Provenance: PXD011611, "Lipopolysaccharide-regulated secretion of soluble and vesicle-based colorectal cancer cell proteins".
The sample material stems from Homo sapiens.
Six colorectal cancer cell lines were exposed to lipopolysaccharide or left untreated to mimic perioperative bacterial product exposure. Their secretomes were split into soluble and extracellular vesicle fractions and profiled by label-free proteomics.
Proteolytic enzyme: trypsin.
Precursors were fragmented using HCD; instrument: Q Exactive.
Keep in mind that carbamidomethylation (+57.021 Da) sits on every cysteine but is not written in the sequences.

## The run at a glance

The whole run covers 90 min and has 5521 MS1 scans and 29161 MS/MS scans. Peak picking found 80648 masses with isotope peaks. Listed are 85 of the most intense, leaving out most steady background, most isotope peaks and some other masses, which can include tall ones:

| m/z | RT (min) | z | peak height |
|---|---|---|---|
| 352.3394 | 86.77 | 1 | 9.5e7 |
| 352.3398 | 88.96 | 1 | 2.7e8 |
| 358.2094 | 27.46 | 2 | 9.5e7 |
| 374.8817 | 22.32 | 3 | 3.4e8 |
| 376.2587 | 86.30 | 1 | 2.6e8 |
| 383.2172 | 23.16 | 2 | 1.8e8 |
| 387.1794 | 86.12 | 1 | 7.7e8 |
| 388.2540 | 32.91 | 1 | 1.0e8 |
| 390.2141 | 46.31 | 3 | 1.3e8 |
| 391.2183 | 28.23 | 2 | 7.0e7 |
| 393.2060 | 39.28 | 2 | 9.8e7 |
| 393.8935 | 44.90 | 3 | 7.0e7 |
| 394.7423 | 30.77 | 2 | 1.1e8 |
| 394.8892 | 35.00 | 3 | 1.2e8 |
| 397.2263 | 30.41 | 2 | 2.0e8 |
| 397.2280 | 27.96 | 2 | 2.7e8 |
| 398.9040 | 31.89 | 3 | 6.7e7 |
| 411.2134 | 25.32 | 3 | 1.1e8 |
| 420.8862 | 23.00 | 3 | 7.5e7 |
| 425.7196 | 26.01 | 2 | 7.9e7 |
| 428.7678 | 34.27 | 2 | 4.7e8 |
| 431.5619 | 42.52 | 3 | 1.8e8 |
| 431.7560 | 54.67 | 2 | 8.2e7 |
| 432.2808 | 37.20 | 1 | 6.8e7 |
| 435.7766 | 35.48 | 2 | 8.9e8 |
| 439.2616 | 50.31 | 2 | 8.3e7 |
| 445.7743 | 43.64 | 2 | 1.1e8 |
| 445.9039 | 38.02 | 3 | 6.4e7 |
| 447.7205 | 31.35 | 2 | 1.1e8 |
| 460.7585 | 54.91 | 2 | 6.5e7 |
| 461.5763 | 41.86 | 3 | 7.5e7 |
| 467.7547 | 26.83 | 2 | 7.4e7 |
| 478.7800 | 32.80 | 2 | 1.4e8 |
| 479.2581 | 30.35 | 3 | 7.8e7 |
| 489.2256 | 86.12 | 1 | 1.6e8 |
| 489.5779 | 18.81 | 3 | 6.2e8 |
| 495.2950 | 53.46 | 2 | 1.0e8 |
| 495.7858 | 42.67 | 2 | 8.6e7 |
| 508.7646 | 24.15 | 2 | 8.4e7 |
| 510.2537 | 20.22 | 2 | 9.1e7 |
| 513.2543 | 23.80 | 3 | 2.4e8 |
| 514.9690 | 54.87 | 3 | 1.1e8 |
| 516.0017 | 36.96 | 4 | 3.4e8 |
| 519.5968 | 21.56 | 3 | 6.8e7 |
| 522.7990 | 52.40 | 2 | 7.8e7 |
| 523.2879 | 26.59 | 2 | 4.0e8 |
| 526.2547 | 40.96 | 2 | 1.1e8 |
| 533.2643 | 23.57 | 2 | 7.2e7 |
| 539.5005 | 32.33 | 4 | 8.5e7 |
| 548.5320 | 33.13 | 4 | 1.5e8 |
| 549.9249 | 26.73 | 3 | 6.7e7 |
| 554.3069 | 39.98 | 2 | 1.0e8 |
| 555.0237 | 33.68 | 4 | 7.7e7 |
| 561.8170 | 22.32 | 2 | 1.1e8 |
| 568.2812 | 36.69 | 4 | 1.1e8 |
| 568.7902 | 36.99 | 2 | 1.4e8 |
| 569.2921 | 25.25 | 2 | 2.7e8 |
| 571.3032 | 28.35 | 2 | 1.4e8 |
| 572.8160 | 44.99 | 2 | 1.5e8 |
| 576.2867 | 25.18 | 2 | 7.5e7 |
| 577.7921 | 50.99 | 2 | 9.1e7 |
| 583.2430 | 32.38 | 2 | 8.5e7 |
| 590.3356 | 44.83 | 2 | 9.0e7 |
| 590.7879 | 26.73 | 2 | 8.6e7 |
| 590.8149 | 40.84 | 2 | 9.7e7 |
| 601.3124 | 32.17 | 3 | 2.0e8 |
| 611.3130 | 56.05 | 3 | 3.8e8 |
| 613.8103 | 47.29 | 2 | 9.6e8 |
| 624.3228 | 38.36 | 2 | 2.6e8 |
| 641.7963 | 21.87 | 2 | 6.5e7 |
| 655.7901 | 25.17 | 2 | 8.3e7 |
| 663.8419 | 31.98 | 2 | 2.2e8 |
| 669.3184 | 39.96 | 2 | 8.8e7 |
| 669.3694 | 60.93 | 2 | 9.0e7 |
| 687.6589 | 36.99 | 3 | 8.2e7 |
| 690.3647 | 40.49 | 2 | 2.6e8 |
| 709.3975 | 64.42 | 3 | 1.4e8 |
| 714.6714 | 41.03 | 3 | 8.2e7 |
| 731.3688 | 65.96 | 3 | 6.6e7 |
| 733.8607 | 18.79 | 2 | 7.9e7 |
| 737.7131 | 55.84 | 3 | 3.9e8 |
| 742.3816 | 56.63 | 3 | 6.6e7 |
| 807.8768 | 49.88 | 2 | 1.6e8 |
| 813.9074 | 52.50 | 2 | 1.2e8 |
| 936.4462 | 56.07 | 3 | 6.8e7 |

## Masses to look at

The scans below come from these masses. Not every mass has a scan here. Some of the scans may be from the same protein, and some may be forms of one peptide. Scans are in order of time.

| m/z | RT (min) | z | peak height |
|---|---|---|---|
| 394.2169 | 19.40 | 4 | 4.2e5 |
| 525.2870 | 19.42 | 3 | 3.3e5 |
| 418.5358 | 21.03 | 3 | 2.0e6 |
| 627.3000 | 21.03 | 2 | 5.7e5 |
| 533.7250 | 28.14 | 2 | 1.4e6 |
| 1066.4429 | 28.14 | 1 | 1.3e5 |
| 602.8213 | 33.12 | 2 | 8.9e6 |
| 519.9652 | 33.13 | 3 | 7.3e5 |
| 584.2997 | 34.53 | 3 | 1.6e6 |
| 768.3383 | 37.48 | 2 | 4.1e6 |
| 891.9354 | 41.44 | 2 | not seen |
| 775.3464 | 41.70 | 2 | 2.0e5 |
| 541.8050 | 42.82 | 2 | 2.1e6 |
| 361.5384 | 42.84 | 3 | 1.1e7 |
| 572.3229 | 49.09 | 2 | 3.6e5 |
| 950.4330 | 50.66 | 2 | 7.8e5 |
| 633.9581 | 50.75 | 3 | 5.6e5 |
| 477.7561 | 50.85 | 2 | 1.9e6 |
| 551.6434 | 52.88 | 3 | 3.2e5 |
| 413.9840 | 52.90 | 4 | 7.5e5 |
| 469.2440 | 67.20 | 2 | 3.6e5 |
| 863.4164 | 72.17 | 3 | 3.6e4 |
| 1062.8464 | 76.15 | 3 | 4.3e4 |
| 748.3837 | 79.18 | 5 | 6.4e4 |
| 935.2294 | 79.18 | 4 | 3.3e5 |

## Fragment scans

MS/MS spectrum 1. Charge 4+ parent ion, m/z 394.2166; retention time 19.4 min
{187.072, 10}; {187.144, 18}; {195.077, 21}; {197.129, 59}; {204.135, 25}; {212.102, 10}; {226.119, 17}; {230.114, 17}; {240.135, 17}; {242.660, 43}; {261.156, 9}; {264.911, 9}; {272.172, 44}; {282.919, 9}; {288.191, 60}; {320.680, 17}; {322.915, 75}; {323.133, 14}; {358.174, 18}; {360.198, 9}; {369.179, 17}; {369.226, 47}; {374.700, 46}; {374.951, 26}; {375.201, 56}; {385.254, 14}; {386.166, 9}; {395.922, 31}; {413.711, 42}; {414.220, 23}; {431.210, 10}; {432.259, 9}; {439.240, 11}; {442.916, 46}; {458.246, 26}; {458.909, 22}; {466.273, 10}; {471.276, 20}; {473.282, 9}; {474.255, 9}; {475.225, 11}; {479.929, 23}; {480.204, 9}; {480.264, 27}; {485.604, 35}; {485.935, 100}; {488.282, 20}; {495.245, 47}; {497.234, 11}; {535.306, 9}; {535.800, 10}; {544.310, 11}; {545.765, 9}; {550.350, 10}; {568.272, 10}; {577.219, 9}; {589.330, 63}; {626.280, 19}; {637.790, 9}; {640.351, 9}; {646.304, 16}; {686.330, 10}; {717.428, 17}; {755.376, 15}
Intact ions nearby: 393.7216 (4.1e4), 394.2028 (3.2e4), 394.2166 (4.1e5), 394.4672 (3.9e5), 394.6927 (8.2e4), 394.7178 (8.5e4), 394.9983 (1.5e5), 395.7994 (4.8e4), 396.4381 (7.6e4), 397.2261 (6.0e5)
Assignment: TQEKEQIKTLNNK, very likely
From: Keratin, type II cytoskeletal 8 (KRT8, P05787) (or a close relative)
Fragment matches:
212.102,b2-H2O
230.114,b2
261.156,y2
358.174,y3-NH3
375.201,y3
471.276,y8-NH3^2
488.282,y4
535.306,y9-H2O^2
535.800,y9-NH3^2
544.310,y9^2
589.330,y5
717.428,y6

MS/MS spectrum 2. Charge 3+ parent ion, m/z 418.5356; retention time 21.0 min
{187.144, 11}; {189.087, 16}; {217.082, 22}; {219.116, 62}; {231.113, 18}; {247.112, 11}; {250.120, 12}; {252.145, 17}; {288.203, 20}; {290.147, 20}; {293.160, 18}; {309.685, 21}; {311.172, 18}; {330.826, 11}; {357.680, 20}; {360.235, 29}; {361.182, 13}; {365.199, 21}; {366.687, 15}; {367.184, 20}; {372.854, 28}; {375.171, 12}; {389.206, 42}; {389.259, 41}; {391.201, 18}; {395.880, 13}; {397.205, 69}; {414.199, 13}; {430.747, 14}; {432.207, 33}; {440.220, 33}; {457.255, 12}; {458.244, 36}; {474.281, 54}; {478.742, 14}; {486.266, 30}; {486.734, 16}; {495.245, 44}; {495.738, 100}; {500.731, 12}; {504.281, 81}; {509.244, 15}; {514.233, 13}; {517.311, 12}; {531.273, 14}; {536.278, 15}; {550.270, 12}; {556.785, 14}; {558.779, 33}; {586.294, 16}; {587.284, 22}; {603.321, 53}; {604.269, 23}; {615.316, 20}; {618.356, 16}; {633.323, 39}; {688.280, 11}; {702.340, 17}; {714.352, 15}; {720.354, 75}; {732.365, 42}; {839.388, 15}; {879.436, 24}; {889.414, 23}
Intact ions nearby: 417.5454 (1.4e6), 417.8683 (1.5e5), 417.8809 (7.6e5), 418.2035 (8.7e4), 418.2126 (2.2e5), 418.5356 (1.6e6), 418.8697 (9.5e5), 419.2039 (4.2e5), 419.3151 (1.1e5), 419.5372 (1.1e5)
Assignment: M(ox)VQFEENGRK, near certain
From: T-complex protein 1 subunit gamma (CCT3, P49368)
Fragment matches:
219.116,a2
247.112,b2
293.160,y5-H2O^2
311.172,b3-CH4SO
357.680,y6-H2O^2
360.235,y3
366.687,y6^2
375.171,b3
397.205,precursor-CH4SO^3
440.220,y7^2
457.255,y4-NH3
458.244,b4-CH4SO
474.281,y4
495.245,y8-H2O^2
495.738,y8-NH3^2
586.294,y5-NH3
587.284,b5-CH4SO
603.321,y5
714.352,y6-H2O
732.365,y6
879.436,y7

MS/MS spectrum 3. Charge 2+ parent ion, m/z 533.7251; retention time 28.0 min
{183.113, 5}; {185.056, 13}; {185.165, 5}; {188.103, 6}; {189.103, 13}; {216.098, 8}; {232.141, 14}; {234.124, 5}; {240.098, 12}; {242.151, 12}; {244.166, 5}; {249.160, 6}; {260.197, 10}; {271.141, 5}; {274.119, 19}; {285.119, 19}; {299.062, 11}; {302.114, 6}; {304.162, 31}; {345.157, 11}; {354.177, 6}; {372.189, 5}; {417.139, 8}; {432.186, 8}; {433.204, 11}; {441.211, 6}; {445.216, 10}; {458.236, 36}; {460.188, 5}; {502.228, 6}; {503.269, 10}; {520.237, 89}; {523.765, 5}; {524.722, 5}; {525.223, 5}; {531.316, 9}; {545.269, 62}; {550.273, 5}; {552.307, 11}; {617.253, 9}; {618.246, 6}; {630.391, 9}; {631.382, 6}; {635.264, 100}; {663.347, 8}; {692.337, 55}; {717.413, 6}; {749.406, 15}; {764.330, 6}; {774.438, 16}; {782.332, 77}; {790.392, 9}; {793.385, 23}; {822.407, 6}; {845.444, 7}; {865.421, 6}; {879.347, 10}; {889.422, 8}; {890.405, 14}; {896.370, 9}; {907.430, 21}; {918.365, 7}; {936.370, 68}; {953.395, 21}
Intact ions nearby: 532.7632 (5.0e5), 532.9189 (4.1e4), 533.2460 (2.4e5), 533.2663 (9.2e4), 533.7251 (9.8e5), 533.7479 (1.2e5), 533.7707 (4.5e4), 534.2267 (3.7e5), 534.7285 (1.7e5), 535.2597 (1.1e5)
Assignment: (ac)-AGNFDSEER, near certain
From: Adapter molecule crk (CRK, P46108)
Fragment matches:
285.119,b3
304.162,y2
432.186,b4
433.204,y3
502.228,y4-H2O
520.237,y4
524.722,precursor-H2O^2
525.223,precursor-H2O^2 13C
617.253,y5-H2O
635.264,y5
782.332,y6
879.347,y7-NH3
896.370,y7
936.370,y8-NH3
953.395,y8
Likely interfering peptide: GVNTFSPEGR, charge 2, m/z 532.26; its peaks: y2 232.141, b3 271.141, b4 372.189, y4 458.236, y5 545.269, y6 692.337, y7 793.385, y8 907.430

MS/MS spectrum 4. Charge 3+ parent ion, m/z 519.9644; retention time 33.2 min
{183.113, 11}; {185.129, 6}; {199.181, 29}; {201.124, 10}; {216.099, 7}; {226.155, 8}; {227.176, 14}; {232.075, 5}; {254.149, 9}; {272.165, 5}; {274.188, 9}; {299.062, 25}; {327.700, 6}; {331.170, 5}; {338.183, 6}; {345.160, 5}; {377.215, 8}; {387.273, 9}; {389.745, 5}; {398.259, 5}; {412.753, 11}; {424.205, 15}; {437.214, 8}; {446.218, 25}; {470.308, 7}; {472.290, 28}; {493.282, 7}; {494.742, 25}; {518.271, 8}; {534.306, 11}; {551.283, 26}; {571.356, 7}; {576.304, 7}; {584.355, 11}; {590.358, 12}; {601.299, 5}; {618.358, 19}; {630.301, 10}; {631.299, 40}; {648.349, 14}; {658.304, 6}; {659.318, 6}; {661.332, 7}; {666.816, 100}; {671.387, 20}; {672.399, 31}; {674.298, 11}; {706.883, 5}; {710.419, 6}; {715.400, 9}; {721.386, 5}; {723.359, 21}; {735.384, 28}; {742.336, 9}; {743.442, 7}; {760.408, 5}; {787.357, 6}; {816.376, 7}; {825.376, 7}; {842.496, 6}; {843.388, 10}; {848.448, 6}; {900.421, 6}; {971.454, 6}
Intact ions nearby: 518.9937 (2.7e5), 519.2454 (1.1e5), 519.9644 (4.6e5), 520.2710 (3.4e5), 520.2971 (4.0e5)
Assignment: KPKVEQLSNM(ox)IVR, very likely
From: Transforming growth factor beta-1 proprotein (TGFB1, P01137)
Fragment matches:
226.155,b2
274.188,y2
387.273,y3
470.308,y4-CH4SO
534.306,y4
584.355,y5-CH4SO
648.349,y5
671.387,y6-CH4SO
706.883,y12-NH3^2
710.419,b6
715.400,y12^2
735.384,y6

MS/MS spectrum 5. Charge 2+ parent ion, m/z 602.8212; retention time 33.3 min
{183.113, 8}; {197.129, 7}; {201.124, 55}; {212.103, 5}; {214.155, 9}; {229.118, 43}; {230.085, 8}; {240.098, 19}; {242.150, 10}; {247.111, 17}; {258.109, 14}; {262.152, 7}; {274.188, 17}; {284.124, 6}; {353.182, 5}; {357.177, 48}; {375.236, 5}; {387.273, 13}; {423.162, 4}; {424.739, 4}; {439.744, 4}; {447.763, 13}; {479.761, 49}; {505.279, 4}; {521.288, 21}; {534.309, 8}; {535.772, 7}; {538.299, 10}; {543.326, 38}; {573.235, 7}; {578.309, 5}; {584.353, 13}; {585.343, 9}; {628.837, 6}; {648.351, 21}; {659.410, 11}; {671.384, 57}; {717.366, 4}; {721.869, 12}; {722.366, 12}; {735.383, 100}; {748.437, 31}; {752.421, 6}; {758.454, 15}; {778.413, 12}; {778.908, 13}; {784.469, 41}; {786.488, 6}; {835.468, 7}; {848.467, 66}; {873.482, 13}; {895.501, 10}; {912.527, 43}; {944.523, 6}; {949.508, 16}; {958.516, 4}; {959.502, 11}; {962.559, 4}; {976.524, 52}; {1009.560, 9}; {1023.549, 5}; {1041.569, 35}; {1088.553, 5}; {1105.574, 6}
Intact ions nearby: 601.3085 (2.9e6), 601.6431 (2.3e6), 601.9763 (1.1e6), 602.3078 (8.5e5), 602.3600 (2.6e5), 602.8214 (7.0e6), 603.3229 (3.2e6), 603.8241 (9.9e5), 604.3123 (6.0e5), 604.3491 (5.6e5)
Against scan 4, this peptide measures about 353.24 Da lighter. Recurring here: that scan's y2, y3, y4, y5 and y6. Moved by the same mass: that scan's b6 to 357.177 (b3 here).
Assignment: VEQLSNM(ox)IVR, near certain
From: Transforming growth factor beta-1 proprotein (TGFB1, P01137)
Fragment matches:
201.124,a2
214.155,int(QL-CO)
229.118,b2
240.098,int(EQ-H2O)
242.150,int(QL)
258.109,int(EQ)
274.188,y2
357.177,b3
387.273,y3
424.739,y7^2
479.761,y8-H2O^2
534.309,y4
584.353,y5-CH4SO
648.351,y5
671.384,y6-CH4SO
717.366,y6-H2O
735.383,y6
784.469,y7-CH4SO
848.467,y7
912.527,y8-CH4SO
958.516,y8-H2O
959.502,y8-NH3
976.524,y8
1105.574,y9
Likely interfering peptide: VM(ox)LGETNPADSKPGTIR, charge 3, m/z 601.31; its peaks: b2 247.111, y5 543.326, y7 758.454, y8 873.482, y9 944.523, y10 1041.569

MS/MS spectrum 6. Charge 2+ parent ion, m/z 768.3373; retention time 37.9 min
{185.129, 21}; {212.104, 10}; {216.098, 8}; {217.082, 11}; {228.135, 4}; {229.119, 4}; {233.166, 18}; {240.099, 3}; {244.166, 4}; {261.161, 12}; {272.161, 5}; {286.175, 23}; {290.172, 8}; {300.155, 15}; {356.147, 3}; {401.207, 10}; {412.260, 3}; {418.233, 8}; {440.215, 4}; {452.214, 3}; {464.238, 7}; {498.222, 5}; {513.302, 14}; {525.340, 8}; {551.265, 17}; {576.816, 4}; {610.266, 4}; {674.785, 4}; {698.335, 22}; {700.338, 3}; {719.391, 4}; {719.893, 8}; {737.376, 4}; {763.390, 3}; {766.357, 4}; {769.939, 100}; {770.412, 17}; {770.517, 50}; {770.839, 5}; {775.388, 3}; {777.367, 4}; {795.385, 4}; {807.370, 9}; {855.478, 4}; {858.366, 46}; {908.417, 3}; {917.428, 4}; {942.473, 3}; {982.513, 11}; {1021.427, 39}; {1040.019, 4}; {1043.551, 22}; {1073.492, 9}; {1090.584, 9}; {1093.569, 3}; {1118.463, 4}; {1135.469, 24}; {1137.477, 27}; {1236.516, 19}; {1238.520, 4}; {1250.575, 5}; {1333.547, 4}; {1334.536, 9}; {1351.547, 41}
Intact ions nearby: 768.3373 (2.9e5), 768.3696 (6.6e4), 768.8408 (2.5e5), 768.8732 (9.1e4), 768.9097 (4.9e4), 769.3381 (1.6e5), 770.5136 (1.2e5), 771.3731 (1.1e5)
Assignment: ALDTNYCFSSTEK, near certain
From: Transforming growth factor beta-1 proprotein (TGFB1, P01137)
Fragment matches:
185.129,b2
272.161,a3
300.155,b3
401.207,b4
464.238,y4
498.222,b5-NH3
551.265,y5
698.335,y6
858.366,y7
1021.427,y8
1135.469,y9
1236.516,y10
1333.547,y11-H2O
1334.536,y11-NH3
1351.547,y11

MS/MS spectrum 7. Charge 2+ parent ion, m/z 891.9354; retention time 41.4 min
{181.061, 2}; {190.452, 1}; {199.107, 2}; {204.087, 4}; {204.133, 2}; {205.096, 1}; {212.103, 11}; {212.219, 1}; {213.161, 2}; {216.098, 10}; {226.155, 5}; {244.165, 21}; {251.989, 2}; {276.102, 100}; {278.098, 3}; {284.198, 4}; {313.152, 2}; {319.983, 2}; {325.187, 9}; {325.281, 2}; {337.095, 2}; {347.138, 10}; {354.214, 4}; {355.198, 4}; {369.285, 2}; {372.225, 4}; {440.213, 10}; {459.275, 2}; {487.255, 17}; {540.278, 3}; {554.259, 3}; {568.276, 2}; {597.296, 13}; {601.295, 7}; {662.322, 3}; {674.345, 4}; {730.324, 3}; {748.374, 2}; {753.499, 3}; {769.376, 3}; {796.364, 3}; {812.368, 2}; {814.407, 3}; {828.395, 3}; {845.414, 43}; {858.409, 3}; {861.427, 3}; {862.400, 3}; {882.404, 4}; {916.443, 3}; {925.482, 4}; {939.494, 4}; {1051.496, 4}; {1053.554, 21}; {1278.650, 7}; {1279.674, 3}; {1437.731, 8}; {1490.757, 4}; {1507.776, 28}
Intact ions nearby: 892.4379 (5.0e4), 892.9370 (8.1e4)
Assignment: VLALYNQHNPGASAAPC, likely
From: Transforming growth factor beta-1 proprotein (TGFB1, P01137), if the peptide is right
Fragment matches:
212.103,int(NP)
213.161,b2
216.098,int(GAS)
276.102,y2
284.198,b3
313.152,int(PGAS)
347.138,y3
674.345,b13-H2O^2
730.324,y8
939.494,b8
1053.554,b9
1278.650,b12
1490.757,b15-NH3
1507.776,b15

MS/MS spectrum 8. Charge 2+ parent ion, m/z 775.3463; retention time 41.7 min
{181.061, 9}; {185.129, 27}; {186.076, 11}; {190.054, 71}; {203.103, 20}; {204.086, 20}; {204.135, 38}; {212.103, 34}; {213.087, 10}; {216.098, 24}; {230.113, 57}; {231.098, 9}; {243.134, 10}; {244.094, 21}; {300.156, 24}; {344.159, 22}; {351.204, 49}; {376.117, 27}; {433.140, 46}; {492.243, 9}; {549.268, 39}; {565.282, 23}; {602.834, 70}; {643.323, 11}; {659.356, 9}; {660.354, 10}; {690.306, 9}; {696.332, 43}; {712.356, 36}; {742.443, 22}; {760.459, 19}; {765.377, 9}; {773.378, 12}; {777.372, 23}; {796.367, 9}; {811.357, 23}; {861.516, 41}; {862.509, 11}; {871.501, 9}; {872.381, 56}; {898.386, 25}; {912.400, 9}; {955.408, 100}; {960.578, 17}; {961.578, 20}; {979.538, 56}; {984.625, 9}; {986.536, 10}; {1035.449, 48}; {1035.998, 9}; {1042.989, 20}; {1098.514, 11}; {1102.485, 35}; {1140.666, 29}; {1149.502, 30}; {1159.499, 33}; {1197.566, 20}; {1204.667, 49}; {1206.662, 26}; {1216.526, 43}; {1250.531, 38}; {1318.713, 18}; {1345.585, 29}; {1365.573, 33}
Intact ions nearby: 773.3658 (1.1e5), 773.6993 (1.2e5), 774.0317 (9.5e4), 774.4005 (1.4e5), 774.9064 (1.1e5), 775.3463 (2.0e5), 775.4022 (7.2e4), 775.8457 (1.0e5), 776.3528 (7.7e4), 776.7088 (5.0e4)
Compared with scan 6, this peptide measures about 14.02 Da heavier. Shared peaks include scan 6's b2 and b3. Shifted by that mass: that scan's y5 to 565.282, y6 to 712.356, y7 to 872.381, y8 to 1035.449, y9 to 1149.502.
Assignment: ALDTNYCFSSTE(me)K, very likely
From: Transforming growth factor beta-1 proprotein (TGFB1, P01137)
Fragment matches:
185.129,b2
300.156,b3
565.282,y5
712.356,y6
872.381,y7
1035.449,y8
1149.502,y9
1250.531,y10
1365.573,y11

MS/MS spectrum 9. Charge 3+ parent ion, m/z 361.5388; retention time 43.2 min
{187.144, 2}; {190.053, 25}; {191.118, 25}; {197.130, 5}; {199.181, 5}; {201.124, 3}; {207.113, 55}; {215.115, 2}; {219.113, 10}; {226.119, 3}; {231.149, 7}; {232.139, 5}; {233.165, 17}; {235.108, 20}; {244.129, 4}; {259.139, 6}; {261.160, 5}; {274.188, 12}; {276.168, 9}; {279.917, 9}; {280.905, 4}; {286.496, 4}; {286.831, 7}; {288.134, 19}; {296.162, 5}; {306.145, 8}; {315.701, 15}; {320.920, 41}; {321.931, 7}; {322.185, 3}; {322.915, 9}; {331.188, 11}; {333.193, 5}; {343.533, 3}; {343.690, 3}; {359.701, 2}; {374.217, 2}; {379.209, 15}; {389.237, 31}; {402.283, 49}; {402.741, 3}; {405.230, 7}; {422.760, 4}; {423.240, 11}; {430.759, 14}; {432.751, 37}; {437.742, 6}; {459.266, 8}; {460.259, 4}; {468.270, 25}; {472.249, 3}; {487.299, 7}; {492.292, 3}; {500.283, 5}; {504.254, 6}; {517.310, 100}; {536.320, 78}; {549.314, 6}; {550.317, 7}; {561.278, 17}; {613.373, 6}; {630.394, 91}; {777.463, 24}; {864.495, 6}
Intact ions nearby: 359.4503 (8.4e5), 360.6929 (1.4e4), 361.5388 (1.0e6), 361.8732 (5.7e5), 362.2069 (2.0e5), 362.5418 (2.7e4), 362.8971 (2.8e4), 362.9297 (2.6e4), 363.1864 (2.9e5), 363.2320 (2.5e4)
Assignment: FASFIDKVR, near certain
From: Keratin, type II cytoskeletal 8 (KRT8, P05787) (or a close relative)
Fragment matches:
191.118,a2
207.113,int(SF-CO)
219.113,b2
233.165,int(FI-CO)
235.108,int(SF)
244.129,int(DK)
261.160,int(FI)
274.188,y2
288.134,b3-H2O
306.145,b3
315.701,y5^2
389.237,y6^2
402.283,y3
432.751,y7^2
459.266,y8-H2O^2
468.270,y8^2
500.283,y4-NH3
517.310,y4
613.373,y5-NH3
630.394,y5
777.463,y6
864.495,y7

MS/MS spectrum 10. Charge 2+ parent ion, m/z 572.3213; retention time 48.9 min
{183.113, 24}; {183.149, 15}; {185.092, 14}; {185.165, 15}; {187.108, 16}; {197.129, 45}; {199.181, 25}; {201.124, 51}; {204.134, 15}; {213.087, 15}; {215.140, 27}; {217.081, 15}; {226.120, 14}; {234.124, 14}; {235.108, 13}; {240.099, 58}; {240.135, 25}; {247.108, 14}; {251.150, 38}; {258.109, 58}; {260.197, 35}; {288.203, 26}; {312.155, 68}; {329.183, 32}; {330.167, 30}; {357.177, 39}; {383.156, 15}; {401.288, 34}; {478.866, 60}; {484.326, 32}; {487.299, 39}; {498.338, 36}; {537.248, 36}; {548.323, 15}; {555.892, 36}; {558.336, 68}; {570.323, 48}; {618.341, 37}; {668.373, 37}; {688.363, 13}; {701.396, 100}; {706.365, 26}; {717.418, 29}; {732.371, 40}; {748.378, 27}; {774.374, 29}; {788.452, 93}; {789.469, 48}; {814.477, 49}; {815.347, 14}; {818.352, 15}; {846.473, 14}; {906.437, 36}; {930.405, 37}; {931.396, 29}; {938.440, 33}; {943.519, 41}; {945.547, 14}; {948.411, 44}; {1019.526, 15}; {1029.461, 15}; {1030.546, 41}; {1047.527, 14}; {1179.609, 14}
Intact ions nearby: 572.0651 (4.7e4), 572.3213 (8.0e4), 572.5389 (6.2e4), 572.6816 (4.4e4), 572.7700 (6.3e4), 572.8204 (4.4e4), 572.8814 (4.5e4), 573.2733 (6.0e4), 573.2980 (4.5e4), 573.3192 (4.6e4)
Assignment: LSELE(me)AALQR, very likely
From: Keratin, type II cytoskeletal 8 (KRT8, P05787) (or a close relative)
Fragment matches:
183.113,b2-H2O
201.124,b2
312.155,b3-H2O
330.167,b3
487.299,y4
558.336,y5
701.396,y6
814.477,y7
943.519,y8
1030.546,y9

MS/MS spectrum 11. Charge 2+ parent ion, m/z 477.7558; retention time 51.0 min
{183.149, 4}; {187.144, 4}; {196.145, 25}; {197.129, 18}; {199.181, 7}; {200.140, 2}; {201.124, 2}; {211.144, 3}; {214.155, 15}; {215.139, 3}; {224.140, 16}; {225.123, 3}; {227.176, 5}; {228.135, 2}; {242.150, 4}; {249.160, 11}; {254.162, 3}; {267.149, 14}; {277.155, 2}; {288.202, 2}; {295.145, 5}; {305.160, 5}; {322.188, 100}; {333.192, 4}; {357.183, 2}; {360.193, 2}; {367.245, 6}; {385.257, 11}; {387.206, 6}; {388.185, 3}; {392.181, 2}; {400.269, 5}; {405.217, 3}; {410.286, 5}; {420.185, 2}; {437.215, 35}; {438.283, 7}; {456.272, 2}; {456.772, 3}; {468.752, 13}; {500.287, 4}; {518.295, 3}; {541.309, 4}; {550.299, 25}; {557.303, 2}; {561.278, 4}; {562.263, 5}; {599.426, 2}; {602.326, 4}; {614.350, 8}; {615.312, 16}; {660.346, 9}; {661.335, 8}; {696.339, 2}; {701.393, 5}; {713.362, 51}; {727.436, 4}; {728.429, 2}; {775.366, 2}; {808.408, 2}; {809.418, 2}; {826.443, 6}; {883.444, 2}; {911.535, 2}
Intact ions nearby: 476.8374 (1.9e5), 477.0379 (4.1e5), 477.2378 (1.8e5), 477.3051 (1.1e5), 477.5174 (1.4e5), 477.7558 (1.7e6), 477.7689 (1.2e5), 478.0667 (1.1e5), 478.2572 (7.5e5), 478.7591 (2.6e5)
Assignment: QLYIDFR, near certain
From: Transforming growth factor beta-1 proprotein (TGFB1, P01137)
Fragment matches:
214.155,a2
224.140,b2-H2O
225.123,b2-NH3
242.150,b2
249.160,int(LY-CO)
277.155,int(LY)
305.160,y2-NH3
322.188,y2
357.183,y5^2
387.206,b3-H2O
388.185,b3-NH3
392.181,int(YID)
405.217,b3
420.185,y3-NH3
437.215,y3
468.752,precursor-H2O^2
500.287,b4-H2O
518.295,b4
550.299,y4
615.312,b5-H2O
696.339,y5-NH3
713.362,y5
809.418,y6-NH3
826.443,y6

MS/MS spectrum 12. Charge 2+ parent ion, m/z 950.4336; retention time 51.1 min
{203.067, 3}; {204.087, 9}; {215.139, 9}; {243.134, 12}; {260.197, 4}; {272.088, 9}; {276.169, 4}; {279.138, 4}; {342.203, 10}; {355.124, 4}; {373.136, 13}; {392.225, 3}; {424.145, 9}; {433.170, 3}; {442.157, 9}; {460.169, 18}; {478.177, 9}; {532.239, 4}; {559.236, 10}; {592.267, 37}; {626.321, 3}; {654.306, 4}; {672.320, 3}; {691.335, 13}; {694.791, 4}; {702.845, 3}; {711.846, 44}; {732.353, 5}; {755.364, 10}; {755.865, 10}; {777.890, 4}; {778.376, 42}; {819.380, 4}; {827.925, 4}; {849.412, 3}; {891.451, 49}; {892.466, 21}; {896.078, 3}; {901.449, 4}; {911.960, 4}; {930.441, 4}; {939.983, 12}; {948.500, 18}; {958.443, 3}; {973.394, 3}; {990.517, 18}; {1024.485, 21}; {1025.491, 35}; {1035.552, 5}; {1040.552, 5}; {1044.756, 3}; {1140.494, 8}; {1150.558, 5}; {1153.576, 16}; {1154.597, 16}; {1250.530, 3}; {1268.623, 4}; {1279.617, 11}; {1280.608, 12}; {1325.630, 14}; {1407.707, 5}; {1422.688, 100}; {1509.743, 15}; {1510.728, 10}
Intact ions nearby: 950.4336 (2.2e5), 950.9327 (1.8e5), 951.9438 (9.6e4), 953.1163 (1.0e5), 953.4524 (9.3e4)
Assignment: DSSTSPGDYVLSVSENSR, near certain
From: Adapter molecule crk (CRK, P46108)
Fragment matches:
203.067,b2
272.088,b3-H2O
373.136,b4-H2O
433.170,int(PGDY)
460.169,b5-H2O
478.177,b5
532.239,int(PGDYV)
592.267,y5
654.306,y12-H2O^2
691.335,y6
702.845,y13-H2O^2
711.846,y13^2
755.364,y14^2
755.865,y14^2 13C
778.376,y7
849.412,y16^2
891.451,y8
990.517,y9
1153.576,y10
1268.623,y11
1325.630,y12
1422.688,y13

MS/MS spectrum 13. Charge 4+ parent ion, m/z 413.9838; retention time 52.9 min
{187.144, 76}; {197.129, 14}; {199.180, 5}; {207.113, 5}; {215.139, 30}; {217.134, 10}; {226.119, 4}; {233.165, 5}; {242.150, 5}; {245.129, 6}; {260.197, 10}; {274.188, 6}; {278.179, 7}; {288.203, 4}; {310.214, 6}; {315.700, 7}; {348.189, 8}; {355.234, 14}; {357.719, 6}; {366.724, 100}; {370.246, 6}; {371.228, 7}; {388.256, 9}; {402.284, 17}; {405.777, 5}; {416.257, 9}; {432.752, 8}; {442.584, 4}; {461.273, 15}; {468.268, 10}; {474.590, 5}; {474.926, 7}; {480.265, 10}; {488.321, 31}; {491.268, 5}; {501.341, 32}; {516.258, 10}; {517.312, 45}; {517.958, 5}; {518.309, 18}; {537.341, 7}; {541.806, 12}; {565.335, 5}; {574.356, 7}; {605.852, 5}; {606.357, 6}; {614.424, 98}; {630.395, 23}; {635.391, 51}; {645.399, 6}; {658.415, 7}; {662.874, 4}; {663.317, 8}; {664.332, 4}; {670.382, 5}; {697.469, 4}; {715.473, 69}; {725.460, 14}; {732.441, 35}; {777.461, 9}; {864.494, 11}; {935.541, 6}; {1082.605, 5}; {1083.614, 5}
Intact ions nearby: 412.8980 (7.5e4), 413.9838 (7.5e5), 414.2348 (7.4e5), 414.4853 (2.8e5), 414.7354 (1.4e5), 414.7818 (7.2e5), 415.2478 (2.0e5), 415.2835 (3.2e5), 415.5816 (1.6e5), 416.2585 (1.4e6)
Relative to scan 9, this peptide measures about 570.31 Da heavier. The peaks in common include scan 9's y3, y4, y5, y5^2, y6, y7, y7^2 and y8^2.
Assignment: TLNNKFASFIDKVR, near certain
From: Keratin, type II cytoskeletal 8 (KRT8, P05787) (or a close relative)
Fragment matches:
187.144,a2
197.129,b2-H2O
215.139,b2
274.188,y2
315.700,y5^2
402.284,y3
432.752,y7^2
468.268,y8^2
480.265,y12^3
517.312,y4
517.958,y13^3
541.806,y9^2
605.852,y10^2
606.357,y10^2 13C
630.395,y5
662.874,y11^2
777.461,y6
864.494,y7
935.541,y8
1082.605,y9
1083.614,y9 13C

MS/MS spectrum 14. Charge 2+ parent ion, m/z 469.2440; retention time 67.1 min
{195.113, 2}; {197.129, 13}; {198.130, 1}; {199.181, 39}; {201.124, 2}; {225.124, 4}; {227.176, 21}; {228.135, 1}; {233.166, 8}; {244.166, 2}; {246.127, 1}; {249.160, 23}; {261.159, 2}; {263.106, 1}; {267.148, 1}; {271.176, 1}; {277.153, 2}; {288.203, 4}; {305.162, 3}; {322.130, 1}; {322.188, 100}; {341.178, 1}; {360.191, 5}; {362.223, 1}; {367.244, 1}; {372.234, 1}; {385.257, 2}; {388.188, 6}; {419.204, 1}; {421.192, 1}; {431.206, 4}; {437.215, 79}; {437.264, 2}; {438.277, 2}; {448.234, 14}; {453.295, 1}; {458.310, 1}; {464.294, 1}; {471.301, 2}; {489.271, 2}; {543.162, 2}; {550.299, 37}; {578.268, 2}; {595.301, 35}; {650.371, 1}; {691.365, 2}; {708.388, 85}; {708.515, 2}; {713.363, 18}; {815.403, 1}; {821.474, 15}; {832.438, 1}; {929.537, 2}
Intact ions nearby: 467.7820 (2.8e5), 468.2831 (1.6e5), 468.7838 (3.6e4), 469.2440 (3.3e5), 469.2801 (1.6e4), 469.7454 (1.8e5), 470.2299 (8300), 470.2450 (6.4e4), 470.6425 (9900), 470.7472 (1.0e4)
Compared with scan 11, this peptide measures about 17.02 Da lighter. The peaks in common include scan 11's y2, y3, y4 and y5. Moved by the same mass: scan 11's b2 to 225.124, b3 to 388.188.
Assignment: (pyro)-QLYIDFR, near certain
From: Transforming growth factor beta-1 proprotein (TGFB1, P01137)
Fragment matches:
197.129,a2
225.124,b2
249.160,int(LY-CO)
263.106,int(DF)
277.153,int(LY)
305.162,y2-NH3
322.188,y2
360.191,a3
388.188,b3
419.204,y3-H2O
437.215,y3
550.299,y4
713.363,y5

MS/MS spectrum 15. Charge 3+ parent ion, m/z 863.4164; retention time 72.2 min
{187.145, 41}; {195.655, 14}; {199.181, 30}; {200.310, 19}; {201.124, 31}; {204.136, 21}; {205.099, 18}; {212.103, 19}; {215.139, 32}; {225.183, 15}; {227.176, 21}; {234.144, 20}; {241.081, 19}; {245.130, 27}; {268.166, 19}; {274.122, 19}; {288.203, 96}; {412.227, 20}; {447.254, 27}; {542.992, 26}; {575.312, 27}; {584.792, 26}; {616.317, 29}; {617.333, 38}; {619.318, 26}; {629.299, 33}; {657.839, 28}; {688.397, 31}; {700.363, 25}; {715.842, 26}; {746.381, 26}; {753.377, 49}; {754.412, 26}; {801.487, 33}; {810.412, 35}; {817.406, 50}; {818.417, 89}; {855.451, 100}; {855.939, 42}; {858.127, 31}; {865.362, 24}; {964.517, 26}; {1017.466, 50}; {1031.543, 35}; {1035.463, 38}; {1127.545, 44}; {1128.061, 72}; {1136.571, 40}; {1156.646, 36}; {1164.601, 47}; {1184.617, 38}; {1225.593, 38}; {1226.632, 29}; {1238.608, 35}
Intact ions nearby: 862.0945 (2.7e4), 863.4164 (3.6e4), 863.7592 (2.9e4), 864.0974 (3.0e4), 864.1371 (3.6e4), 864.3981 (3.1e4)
Assignment: none found

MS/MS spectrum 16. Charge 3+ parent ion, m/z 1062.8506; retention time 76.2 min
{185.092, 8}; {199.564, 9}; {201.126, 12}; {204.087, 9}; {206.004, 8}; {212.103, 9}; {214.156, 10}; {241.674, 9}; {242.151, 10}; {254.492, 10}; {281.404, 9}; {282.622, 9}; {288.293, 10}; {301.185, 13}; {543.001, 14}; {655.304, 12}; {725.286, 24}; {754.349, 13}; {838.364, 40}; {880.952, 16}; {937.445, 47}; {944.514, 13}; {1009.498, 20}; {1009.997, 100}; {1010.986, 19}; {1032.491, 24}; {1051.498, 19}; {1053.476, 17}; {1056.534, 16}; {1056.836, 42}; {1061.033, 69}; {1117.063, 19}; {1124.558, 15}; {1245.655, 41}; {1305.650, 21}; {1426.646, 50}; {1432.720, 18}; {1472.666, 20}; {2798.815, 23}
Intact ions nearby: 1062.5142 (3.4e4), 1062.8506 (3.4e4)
Assignment: QLYEEEIRELQSQISDTSVVLSM(ox)DNSR isolated at M+1, toss-up; alternatively QLYEEEIRELQ(deam)SQISDTSVVLSM(ox)DNSR, long shot
The 1 Da shift has two readings: isotope or deamidation.
From: Keratin, type II cytoskeletal 8 (KRT8, P05787) (or a close relative), if the peptide is right
Fragment matches (first sequence):
214.156,a2
242.151,b2
725.286,y6
838.364,y7
937.445,y8
1056.836,precursor-NH3^3
1426.646,y13

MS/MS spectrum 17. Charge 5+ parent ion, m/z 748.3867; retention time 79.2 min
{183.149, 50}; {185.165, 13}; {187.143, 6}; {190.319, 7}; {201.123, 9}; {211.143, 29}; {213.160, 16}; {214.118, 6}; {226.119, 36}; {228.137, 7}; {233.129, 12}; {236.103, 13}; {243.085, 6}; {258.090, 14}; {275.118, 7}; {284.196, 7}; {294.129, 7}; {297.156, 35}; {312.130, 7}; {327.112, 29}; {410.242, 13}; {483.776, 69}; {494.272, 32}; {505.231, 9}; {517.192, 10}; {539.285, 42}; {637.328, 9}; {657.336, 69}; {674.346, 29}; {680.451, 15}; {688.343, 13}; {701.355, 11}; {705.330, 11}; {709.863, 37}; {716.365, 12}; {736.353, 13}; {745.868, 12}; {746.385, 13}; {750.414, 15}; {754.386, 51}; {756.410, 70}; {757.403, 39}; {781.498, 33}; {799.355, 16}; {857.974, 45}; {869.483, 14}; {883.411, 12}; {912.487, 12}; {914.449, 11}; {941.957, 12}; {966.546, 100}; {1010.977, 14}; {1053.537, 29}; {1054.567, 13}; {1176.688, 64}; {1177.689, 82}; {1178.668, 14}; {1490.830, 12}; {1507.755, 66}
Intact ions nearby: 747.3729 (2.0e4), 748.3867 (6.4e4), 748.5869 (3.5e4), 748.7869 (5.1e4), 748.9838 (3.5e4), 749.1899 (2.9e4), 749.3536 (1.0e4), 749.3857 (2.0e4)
Assignment: VLALYNQHNPGASAAPCCVPQALEPLPIVYYVGR, very likely
From: Transforming growth factor beta-1 proprotein (TGFB1, P01137)
Fragment matches:
183.149,int(PL-CO)
185.165,a2
211.143,int(PL)
213.160,b2
226.119,int(PQ)
258.090,int(PC)
284.196,b3
297.156,int(PQA)
410.242,int(PQAL)
483.776,y8^2
494.272,y4
517.192,int(PCCV)
539.285,int(IVYY)
657.336,y5
674.346,b13-H2O^2
709.863,b14-H2O^2
745.868,b15-NH3^2
754.386,b15^2
756.410,y6
857.974,y15^2
869.483,y7
966.546,y8
1053.537,b9
1176.688,y10
1177.689,y10 13C
1507.755,b15

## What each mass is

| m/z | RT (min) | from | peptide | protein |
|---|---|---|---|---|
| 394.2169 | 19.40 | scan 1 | TQEKEQIKTLNNK | KRT8 (or a close relative) |
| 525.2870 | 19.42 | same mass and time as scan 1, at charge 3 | TQEKEQIKTLNNK | KRT8 (or a close relative) |
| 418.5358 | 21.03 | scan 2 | M(ox)VQFEENGRK | CCT3 |
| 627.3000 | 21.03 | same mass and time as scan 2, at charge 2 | M(ox)VQFEENGRK | CCT3 |
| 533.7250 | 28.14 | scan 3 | (ac)-AGNFDSEER | CRK |
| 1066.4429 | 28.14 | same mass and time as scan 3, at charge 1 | (ac)-AGNFDSEER | CRK |
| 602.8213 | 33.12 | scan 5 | VEQLSNM(ox)IVR | TGFB1 |
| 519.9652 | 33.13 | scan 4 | KPKVEQLSNM(ox)IVR | TGFB1 |
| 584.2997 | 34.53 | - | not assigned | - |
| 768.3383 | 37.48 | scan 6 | ALDTNYCFSSTEK | TGFB1 |
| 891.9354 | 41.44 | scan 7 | VLALYNQHNPGASAAPC (uncertain) | TGFB1, if the peptide is right |
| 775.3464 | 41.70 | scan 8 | ALDTNYCFSSTE(me)K | TGFB1 |
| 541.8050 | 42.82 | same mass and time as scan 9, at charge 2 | FASFIDKVR | KRT8 (or a close relative) |
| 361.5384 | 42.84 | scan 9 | FASFIDKVR | KRT8 (or a close relative) |
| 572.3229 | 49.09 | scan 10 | LSELE(me)AALQR | KRT8 (or a close relative) |
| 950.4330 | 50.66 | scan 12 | DSSTSPGDYVLSVSENSR | CRK |
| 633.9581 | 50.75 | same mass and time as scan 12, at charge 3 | DSSTSPGDYVLSVSENSR | CRK |
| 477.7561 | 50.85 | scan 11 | QLYIDFR | TGFB1 |
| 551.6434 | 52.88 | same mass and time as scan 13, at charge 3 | TLNNKFASFIDKVR | KRT8 (or a close relative) |
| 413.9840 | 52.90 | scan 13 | TLNNKFASFIDKVR | KRT8 (or a close relative) |
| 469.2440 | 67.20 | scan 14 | (pyro)-QLYIDFR | TGFB1 |
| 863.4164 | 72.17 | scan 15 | not assigned | - |
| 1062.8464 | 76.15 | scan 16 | QLYEEEIRELQSQISDTSVVLSM(ox)DNSR isolated at M+1 (only a guess) | KRT8 (or a close relative), if the peptide is right |
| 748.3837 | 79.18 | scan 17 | VLALYNQHNPGASAAPCCVPQALEPLPIVYYVGR | TGFB1 |
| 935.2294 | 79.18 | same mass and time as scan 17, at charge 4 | VLALYNQHNPGASAAPCCVPQALEPLPIVYYVGR | TGFB1 |

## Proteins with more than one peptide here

- Scans 1, 9, 10 and 13: 4 peptides of Keratin, type II cytoskeletal 8 (KRT8, P05787). These scans cover residues 89-110 and 353-362 of its 483 residues. 2 of the peptides could also come from a close relative. Scan 16 may belong here too.
- Scans 3 and 12: 2 peptides of Adapter molecule crk (CRK, P46108). These scans cover residues 2-10 and 39-56 of its 304 residues.
- Scans 4, 5, 6, 8, 11, 14 and 17: 5 peptides of Transforming growth factor beta-1 proprotein (TGFB1, P01137). These scans cover residues 279-291, 297-303 and 339-385 of its 390 residues. Scan 7 may belong here too.